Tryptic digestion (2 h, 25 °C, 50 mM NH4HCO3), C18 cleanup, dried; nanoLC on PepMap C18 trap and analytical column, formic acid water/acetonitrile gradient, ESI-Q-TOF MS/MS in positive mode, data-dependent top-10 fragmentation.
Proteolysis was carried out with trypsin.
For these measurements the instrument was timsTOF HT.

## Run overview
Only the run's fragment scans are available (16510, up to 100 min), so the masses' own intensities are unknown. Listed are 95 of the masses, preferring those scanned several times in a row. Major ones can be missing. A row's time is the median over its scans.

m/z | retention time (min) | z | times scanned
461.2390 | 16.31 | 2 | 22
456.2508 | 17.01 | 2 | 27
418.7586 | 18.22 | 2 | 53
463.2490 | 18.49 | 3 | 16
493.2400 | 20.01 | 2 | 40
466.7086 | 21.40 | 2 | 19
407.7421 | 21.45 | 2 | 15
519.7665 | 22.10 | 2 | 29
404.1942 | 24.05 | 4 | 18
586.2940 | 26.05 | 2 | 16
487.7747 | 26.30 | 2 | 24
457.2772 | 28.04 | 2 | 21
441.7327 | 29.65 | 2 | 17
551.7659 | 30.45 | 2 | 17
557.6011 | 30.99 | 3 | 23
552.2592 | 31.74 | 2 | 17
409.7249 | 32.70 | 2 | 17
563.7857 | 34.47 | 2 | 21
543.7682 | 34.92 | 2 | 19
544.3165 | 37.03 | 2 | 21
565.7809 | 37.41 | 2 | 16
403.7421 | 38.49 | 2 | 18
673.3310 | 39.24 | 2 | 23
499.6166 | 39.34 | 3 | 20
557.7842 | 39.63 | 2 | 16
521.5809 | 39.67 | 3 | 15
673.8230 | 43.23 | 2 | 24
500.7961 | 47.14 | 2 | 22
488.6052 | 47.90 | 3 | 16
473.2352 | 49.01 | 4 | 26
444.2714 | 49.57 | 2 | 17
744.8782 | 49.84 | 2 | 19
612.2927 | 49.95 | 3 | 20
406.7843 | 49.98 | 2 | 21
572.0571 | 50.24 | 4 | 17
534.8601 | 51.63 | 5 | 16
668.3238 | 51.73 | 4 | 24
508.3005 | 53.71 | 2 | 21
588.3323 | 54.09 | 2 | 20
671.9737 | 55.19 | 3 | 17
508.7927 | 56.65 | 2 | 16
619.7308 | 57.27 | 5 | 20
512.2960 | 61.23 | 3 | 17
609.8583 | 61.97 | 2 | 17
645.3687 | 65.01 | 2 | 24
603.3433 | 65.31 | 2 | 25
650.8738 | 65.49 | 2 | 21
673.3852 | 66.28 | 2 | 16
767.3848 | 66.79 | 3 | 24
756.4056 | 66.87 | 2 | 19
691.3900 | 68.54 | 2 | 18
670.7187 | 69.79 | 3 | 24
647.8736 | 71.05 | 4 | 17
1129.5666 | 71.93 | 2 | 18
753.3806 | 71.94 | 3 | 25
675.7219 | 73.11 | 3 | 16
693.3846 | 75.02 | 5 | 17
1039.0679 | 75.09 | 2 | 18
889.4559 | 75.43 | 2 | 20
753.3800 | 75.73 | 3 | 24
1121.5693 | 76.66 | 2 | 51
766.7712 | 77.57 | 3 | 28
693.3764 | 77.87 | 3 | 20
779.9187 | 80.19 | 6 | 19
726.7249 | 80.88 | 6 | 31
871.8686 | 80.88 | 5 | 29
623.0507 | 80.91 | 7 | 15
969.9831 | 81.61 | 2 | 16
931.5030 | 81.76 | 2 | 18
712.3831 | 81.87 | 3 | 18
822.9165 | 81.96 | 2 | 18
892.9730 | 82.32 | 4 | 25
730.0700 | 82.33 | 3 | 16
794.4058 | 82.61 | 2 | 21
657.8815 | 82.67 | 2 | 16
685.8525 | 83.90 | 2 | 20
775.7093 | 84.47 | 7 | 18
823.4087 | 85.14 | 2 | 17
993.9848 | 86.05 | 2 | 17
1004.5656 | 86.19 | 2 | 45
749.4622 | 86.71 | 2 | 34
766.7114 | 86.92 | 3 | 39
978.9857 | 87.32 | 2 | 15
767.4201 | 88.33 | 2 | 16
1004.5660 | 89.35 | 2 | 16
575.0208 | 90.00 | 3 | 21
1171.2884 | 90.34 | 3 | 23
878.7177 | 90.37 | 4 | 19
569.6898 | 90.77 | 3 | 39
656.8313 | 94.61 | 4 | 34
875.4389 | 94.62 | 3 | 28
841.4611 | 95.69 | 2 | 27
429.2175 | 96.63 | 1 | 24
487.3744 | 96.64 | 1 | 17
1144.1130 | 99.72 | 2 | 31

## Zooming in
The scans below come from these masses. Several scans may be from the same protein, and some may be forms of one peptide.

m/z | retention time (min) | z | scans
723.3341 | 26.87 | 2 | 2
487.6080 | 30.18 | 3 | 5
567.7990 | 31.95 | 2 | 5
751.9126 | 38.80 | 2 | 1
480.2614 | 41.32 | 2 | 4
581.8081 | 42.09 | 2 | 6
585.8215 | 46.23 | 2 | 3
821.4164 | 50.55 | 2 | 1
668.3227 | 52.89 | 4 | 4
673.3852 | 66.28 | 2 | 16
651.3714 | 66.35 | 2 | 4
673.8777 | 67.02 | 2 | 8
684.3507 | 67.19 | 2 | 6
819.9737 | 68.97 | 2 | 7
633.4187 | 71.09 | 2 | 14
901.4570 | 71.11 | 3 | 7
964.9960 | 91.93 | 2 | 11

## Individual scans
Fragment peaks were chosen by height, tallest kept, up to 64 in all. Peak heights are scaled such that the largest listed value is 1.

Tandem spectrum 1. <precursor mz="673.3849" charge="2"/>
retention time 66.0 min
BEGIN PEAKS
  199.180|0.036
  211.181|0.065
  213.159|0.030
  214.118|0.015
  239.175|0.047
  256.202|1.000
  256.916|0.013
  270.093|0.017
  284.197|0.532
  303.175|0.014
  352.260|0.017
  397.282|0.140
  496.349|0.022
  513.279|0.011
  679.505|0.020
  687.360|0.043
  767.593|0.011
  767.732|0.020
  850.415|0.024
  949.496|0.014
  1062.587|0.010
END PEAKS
Fragment matches: 303.175 (y2) | 687.360 (y5) | 850.415 (y6) | 949.496 (y7) | 397.282 (b4) | 496.349 (b5)
Peptide: LALVVYPWTQR
Est. probability: 0.85
Not ruled out: LAVLVYPWTQR, probability 0.05
The order of two neighbouring residues is in doubt.

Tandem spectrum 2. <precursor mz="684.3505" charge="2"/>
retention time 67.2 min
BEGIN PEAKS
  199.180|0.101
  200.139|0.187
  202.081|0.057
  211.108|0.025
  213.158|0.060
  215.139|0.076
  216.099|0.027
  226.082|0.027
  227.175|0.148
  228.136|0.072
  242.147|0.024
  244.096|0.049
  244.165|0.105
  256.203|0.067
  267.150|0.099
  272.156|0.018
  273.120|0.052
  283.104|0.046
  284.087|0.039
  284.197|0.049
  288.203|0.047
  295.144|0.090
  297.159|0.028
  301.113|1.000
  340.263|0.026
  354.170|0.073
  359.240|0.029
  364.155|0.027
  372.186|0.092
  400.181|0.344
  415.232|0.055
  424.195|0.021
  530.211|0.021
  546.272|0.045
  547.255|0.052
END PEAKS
Fragment matches: 288.203 (y2) | 359.240 (y3) | 301.113 (b3) | 400.181 (b4) | 547.255 (b5) | 283.104 (b3-18) | 284.087 (b3-17) | 273.120 (a3) | 372.186 (a4) | 200.139 (int. QV-28) | 228.136 (int. QV)
Peptide: GDQVFSFDLALR
Est. probability: 0.90

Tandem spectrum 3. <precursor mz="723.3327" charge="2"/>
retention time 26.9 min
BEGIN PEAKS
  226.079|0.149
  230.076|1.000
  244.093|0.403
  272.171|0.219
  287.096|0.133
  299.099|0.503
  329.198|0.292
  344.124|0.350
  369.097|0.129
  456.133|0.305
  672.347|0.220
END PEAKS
Fragment matches: 272.171 (y2) | 329.198 (y3) | 672.347 (y7) | 230.076 (b3) | 344.124 (b4) | 456.133 (b5-17) | 244.093 (int. NE)
Peptide: GGDNESTLTGNAGPR
Est. probability: 0.90

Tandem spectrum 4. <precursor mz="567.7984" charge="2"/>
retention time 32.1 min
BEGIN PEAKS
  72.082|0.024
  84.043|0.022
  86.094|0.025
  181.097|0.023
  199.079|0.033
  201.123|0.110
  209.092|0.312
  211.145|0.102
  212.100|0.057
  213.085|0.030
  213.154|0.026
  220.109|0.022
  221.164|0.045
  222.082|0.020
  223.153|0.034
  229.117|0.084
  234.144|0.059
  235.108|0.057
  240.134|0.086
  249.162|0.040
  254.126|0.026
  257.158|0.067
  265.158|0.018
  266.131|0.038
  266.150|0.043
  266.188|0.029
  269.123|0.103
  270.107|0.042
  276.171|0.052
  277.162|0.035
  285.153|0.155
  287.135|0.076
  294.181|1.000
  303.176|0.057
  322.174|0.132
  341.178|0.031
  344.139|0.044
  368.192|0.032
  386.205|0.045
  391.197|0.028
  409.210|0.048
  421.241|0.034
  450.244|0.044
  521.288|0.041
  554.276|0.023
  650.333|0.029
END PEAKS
Fragment matches: 303.176 (y2) | 450.244 (y3) | 521.288 (y4) | 650.333 (y5) | 285.153 (b3) | 386.205 (b4) | 368.192 (b4-18) | 257.158 (a3) | 72.082 (V immonium) | 84.043 (E-18 immonium)
Peptide: VGQTVEAFQR
Est. probability: 0.90

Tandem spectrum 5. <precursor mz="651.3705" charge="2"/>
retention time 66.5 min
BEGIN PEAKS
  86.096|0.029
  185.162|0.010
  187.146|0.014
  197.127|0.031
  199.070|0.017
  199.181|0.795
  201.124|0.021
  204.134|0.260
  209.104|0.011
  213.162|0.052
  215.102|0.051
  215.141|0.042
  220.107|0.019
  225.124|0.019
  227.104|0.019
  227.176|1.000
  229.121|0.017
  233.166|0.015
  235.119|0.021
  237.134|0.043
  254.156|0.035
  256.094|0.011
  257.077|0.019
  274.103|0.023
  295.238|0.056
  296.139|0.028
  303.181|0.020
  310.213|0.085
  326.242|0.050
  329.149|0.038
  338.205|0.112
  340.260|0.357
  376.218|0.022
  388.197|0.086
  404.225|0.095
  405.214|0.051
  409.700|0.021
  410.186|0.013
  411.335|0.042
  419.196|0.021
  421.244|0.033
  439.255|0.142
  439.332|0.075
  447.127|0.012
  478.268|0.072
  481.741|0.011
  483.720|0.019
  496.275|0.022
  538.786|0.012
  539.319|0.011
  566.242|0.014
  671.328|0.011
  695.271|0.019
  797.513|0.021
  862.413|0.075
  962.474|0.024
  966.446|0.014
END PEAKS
Fragment matches: none
Peptide: unassigned

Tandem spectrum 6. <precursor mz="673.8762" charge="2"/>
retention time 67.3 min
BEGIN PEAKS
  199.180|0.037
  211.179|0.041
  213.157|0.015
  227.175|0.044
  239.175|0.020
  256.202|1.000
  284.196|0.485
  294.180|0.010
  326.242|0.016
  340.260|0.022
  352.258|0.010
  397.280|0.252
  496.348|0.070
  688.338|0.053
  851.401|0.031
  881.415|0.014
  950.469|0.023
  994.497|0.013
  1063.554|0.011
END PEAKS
Fragment matches: 688.338 (y5) | 851.401 (y6) | 950.469 (y7) | 397.280 (b4) | 496.348 (b5)
Peptide: LALVVYPWTQ[+0.9840]R
Est. probability: 0.30
Not ruled out: LALVVYPWTQR[+0.9840], probability 0.30; LAVLVYPWTQ[+0.9840]R, probability 0.05

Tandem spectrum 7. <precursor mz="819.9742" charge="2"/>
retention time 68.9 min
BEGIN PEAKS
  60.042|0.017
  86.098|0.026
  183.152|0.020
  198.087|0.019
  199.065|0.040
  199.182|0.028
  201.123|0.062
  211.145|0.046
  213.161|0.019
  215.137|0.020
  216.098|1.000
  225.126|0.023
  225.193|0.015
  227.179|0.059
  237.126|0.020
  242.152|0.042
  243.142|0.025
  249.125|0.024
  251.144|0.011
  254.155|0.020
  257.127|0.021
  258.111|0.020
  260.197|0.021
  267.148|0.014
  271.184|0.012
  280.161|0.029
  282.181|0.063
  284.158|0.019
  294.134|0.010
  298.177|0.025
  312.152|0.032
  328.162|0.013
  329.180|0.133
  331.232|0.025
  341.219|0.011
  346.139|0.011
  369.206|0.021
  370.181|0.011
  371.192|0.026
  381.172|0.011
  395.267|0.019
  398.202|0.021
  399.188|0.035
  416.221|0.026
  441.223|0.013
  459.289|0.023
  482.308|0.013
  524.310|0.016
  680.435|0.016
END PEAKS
Fragment matches: 260.197 (y2) | 331.232 (y3) | 459.289 (y4) | 216.098 (b2) | 329.180 (b3) | 416.221 (b4) | 198.087 (b2-18) | 312.152 (b3-17) | 398.202 (b4-18) | 399.188 (b4-17) | 201.123 (int. LS) | 211.145 (int. PL) | 242.152 (int. QL) | 282.181 (int. PLA) | 298.177 (int. LSP) | 328.162 (int. QQA) | 371.192 (int. ELQ) | 395.267 (int. PLAL) | 524.310 (int. PLALE) | 86.098 (L/I immonium)
Peptide: SQLSPLALELQQALK
Est. probability: 0.90

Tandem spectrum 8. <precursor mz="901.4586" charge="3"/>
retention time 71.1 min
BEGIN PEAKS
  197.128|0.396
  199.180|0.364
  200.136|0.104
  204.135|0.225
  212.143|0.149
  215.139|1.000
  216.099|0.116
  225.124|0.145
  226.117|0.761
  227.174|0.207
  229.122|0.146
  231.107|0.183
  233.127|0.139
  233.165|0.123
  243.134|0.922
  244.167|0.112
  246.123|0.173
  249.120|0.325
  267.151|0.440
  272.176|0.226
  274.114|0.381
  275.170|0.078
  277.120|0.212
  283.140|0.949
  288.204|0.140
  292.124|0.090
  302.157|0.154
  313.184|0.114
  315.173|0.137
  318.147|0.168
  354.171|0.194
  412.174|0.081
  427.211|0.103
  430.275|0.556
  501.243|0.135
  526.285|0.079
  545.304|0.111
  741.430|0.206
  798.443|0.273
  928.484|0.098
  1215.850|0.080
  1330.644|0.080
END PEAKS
Fragment matches: 288.204 (y2) | 430.275 (y4) | 545.304 (y5) | 741.430 (y7) | 798.443 (y8) | 283.140 (b3) | 501.243 (b10-17^2) | 318.147 (int. PYG)
Peptide: GPQPYGHPLAESWLELEGPVDAALR
Est. probability: 0.85

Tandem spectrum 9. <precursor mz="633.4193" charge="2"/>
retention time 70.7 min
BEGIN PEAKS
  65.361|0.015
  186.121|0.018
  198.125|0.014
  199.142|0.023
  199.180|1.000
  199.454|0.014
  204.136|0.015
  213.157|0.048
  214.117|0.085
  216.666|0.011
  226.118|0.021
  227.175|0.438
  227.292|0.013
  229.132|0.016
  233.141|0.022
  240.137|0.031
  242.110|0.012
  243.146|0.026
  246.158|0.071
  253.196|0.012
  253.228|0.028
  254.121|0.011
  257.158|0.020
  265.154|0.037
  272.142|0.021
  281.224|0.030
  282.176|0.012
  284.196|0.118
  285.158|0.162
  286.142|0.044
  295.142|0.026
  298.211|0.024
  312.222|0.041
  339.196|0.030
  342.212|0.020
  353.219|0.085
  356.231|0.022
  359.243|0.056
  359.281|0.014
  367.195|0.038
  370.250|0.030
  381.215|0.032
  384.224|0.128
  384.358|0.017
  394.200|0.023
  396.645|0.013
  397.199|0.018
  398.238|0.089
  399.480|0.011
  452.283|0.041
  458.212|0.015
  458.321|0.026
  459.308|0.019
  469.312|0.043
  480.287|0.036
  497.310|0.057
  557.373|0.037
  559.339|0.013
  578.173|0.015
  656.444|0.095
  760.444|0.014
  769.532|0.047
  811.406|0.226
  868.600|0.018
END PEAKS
Fragment matches: 246.158 (y2) | 359.243 (y3) | 557.373 (y5) | 656.444 (y6) | 769.532 (y7) | 868.600 (y8) | 227.175 (b2) | 284.196 (b3) | 398.238 (b4) | 497.310 (b5) | 229.132 (y2-17) | 342.212 (y3-17) | 381.215 (b4-17) | 480.287 (b5-17) | 199.180 (a2) | 469.312 (a5) | 199.142 (int. VV) | 214.117 (int. NV) | 285.158 (int. LGN) | 298.211 (int. VVV) | 384.224 (int. LGNV)
Peptide: LLGNVIVVVLAR
Est. probability: 0.90
Not ruled out: LLGNVLVVVLAR, probability 0.10
The I/L forms fit the peaks equally well.

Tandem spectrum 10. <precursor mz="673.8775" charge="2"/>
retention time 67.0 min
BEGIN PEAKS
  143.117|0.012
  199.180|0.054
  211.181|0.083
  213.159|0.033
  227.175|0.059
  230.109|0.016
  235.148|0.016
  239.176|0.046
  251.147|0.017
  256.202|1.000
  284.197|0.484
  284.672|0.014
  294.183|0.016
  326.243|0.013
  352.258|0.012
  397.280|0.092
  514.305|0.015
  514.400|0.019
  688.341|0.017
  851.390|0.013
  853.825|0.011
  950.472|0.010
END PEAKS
Fragment matches: 688.341 (y5) | 851.390 (y6) | 950.472 (y7) | 397.280 (b4)
Peptide: LALVVYPWTQ[+0.9840]R
Est. probability: 0.30
Not ruled out: LALVVYPWTQR[+0.9840], probability 0.25
The site of the modification is ambiguous.

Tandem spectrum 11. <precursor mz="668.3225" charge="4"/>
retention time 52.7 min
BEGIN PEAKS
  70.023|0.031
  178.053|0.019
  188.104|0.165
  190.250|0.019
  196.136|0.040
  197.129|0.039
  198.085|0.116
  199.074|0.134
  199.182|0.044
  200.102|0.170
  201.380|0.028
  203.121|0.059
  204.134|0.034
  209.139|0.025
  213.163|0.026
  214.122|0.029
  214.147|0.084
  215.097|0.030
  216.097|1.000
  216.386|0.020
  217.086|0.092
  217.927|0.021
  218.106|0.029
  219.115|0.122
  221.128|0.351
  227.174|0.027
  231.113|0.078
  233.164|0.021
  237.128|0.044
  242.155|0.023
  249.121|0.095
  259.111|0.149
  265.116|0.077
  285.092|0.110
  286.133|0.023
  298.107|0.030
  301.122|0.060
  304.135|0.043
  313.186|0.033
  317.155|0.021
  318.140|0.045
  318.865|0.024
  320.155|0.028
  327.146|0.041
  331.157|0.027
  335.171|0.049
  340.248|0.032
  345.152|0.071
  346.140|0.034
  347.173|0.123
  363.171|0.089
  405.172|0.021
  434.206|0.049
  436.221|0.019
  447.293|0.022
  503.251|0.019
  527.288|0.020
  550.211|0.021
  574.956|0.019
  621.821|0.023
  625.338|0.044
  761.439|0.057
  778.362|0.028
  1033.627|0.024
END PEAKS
Fragment matches: none
Peptide: unassigned

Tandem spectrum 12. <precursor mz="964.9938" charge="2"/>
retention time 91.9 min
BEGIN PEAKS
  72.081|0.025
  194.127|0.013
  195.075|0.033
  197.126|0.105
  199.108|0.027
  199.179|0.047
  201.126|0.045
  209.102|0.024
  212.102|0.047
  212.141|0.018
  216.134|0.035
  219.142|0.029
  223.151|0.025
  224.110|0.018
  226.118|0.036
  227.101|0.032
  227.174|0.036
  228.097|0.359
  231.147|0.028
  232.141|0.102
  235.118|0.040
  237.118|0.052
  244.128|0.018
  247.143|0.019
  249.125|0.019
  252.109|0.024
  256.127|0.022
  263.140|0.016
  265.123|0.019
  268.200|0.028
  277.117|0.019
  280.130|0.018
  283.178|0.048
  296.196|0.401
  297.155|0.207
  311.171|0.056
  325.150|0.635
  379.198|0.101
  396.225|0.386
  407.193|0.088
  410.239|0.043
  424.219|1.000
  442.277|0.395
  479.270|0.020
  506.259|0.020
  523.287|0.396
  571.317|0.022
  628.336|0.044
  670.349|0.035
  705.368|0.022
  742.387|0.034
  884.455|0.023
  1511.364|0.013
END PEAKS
Fragment matches: 232.141 (y2) | 442.277 (y4) | 571.317 (y5) | 628.336 (y6) | 742.387 (y7) | 884.455 (y9) | 228.097 (b2) | 325.150 (b3) | 424.219 (b4) | 523.287 (b5) | 670.349 (b6) | 407.193 (b4-17) | 506.259 (b5-17) | 297.155 (a3) | 396.225 (a4) | 197.126 (int. PV) | 199.108 (int. EP-28) | 212.102 (int. NP) | 227.101 (int. EP) | 247.143 (int. VF) | 296.196 (int. PVV) | 311.171 (int. NPV) | 410.239 (int. NPVV) | 72.081 (V immonium)
Peptide: [+42.0106]-ANPVVFFDIAANGEPLGR
Est. probability: 0.99

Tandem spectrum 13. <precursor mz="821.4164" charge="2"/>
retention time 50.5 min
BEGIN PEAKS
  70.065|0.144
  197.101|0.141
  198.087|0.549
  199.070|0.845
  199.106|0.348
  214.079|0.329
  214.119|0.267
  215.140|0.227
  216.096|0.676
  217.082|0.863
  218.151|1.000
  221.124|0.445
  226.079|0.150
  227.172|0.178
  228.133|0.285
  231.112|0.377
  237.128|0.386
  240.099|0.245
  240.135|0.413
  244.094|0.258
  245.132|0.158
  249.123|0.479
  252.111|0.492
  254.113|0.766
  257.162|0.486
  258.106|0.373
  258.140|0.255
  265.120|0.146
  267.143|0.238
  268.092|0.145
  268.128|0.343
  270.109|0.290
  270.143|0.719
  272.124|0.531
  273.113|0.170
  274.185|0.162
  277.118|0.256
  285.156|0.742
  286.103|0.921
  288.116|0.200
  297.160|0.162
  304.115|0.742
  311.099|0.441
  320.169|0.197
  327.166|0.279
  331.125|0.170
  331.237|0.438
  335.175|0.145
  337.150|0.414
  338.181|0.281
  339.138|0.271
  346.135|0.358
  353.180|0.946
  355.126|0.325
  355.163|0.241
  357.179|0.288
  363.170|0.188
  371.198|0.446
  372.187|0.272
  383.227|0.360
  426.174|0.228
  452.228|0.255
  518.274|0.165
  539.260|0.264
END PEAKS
Fragment matches: none
Peptide: unknown

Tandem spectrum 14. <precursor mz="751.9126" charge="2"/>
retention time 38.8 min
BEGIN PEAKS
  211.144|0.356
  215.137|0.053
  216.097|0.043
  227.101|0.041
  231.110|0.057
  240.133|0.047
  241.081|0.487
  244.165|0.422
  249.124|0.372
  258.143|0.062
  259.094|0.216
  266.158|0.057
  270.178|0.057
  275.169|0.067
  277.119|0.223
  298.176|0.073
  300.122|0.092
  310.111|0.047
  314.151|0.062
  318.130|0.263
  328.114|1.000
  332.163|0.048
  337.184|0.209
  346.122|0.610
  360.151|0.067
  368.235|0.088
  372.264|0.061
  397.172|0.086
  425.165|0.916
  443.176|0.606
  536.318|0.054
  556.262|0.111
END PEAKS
Fragment matches: 244.165 (y2) | 372.264 (y3) | 259.094 (b2) | 346.122 (b3) | 443.176 (b4) | 556.262 (b5) | 241.081 (b2-18) | 328.114 (b3-18) | 425.165 (b4-18) | 318.130 (a3) | 211.144 (int. PI) | 240.133 (int. APA) | 298.176 (int. SPI) | 337.184 (int. PAPA) | 536.318 (int. PAPAAK)
Peptide: [+42.0106]-TDSPIPAPAPAAKPK
Est. probability: 0.90

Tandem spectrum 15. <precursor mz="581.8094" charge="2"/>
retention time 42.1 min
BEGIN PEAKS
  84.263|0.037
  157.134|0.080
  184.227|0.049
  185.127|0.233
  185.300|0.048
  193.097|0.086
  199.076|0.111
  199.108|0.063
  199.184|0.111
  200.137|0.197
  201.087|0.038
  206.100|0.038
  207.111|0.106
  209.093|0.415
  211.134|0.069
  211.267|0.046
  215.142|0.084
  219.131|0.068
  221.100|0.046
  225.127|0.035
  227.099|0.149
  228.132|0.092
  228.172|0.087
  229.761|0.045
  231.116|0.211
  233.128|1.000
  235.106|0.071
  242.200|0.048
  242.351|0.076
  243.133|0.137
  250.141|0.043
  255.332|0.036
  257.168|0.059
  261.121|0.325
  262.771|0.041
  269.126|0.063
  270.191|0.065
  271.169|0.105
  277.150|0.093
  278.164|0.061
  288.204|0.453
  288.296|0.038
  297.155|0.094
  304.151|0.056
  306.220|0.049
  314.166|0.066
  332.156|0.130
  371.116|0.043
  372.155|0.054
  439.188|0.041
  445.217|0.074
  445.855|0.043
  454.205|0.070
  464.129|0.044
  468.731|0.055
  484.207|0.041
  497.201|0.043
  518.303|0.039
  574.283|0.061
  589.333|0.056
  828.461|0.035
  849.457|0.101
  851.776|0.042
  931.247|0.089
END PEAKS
Fragment matches: 288.204 (y2) | 518.303 (y4) | 589.333 (y5) | 849.457 (y7) | 185.127 (b2) | 314.166 (b3) | 574.283 (b5) | 270.191 (y2-18) | 157.134 (a2)
Peptide: ALEPYATELR
Est. probability: 0.95

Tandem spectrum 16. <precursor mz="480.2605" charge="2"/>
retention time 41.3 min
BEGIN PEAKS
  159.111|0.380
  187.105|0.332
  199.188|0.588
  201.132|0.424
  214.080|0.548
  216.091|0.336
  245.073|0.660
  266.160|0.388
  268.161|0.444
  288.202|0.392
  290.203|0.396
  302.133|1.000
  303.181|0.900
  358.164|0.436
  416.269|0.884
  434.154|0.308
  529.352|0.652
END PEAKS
Fragment matches: 303.181 (y3) | 416.269 (y4) | 529.352 (y5) | 187.105 (b2) | 302.133 (b3) | 159.111 (a2) | 358.164 (int. DEL)
Peptide: SVDELLGAR
Est. probability: 0.99

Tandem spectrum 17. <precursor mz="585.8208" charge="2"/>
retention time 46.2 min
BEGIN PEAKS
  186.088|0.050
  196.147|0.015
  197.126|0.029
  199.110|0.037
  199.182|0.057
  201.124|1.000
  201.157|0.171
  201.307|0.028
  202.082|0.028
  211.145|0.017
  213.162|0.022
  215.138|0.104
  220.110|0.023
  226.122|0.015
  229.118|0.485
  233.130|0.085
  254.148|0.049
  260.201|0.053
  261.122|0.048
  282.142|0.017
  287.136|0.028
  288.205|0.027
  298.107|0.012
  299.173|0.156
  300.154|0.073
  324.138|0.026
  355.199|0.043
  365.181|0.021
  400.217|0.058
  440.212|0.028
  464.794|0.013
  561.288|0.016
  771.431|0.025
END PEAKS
Fragment matches: 260.201 (y2) | 561.288 (y5) | 771.431 (y7) | 186.088 (b2) | 299.173 (b3) | 400.217 (b4) | 282.142 (b3-17)
Peptide: GQLTPLADDLK
Est. probability: 0.90

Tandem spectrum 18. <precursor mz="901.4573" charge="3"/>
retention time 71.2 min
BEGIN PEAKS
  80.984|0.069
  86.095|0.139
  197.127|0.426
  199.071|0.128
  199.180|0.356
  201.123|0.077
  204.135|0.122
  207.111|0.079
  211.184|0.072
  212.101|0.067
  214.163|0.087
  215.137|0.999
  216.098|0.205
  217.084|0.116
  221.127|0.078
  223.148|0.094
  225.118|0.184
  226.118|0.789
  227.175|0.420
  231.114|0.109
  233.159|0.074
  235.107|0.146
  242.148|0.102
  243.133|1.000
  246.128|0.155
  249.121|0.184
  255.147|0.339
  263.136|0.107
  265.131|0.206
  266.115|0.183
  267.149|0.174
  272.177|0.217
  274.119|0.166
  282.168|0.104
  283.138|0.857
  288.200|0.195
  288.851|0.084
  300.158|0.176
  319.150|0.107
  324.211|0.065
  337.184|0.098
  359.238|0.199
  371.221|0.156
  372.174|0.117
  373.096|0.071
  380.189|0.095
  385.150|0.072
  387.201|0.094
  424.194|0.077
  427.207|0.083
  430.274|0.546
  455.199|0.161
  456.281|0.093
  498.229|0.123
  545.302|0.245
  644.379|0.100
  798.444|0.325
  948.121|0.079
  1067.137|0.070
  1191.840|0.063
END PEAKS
The same precursor as scan 8 and at about the same time. Shared peaks include that scan's b3, y2, y4, y5 and y8.
Fragment matches: 288.200 (y2) | 359.238 (y3) | 430.274 (y4) | 545.302 (y5) | 644.379 (y6) | 371.221 (y7^2) | 798.444 (y8) | 283.138 (b3) | 380.189 (b4) | 265.131 (b3-18) | 266.115 (b3-17) | 255.147 (a3) | 372.174 (int. ELE) | 387.201 (int. SWL) | 455.199 (int. PYGH) | 86.095 (L/I immonium)
Peptide: GPQPYGHPLAESWLELEGPVDAALR
Est. probability: 0.90

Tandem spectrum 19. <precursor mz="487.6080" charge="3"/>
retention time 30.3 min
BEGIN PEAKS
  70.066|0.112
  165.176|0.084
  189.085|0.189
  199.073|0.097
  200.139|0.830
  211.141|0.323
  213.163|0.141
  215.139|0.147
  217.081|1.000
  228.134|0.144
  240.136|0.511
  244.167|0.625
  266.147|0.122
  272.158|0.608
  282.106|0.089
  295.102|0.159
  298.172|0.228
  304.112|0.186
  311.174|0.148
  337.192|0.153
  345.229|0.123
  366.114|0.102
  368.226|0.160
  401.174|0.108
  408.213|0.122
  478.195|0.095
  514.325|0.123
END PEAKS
Against scan 14, the neutral mass is about 42.01 Da lighter. The peaks in common include scan 14's y2. Shifted by that mass: that scan's b2 to 217.081, b3 to 304.112, b4 to 401.174.
Fragment matches: 244.167 (y2) | 514.325 (y5) | 217.081 (b2) | 304.112 (b3) | 401.174 (b4) | 199.073 (b2-18) | 189.085 (a2) | 240.136 (int. APA) | 266.147 (int. PAP) | 368.226 (int. PAAK) | 70.066 (P immonium)
Peptide: TDSPIPAPAPAAKPK
Est. probability: 0.90

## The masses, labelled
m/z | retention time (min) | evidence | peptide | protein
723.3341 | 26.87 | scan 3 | GGDNESTLTGNAGPR | SOD1
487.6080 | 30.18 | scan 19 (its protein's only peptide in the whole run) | TDSPIPAPAPAAKPK | H1-0 (rests on one peptide)
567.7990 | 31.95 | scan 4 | VGQTVEAFQR | Apolipoprotein A-IV (A0A8B9EF10)
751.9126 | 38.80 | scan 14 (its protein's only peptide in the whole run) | [+42.0106]-TDSPIPAPAPAAKPK | H1-0 (rests on one peptide)
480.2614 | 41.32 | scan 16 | SVDELLGAR | HPX
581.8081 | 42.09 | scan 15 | ALEPYATELR | Apolipoprotein A-IV (A0A8B9EF10)
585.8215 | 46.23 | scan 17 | GQLTPLADDLK | Apolipoprotein A-IV (A0A8B9EF10)
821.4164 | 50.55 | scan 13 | no label | -
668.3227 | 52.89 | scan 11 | no label | -
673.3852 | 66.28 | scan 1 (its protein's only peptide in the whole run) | LALVVYPWTQR | Globin domain-containing protein (A0A8D0XFA2) (rests on one peptide)
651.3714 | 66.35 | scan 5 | no label | -
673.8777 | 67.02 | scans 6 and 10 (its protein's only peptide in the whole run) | LALVVYPWTQ[+0.9840]R (only a guess) | Globin domain-containing protein (A0A8D0XFA2), if the peptide is right (rests on one peptide)
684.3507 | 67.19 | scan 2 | GDQVFSFDLALR | HPX
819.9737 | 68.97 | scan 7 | SQLSPLALELQQALK | Apolipoprotein A-IV (A0A8B9EF10)
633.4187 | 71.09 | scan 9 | LLGNVIVVVLAR | HBB (or a close relative)
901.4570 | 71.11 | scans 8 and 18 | GPQPYGHPLAESWLELEGPVDAALR | HPX
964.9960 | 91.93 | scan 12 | [+42.0106]-ANPVVFFDIAANGEPLGR | Peptidyl-prolyl cis-trans isomerase (D0EKR3)

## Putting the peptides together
- Scans 2, 8, 16 and 18: 3 peptides of Hemopexin (HPX, A0A8B9EGH7). These scans cover residues 83-107, 176-187 and 424-432 of its 449 residues.
- Scans 4, 7, 15 and 17: 4 peptides of Apolipoprotein A-IV (LOC125182720, A0A8B9EF10). These scans cover residues 156-165, 199-209, 265-279 and 300-309 of its 367 residues.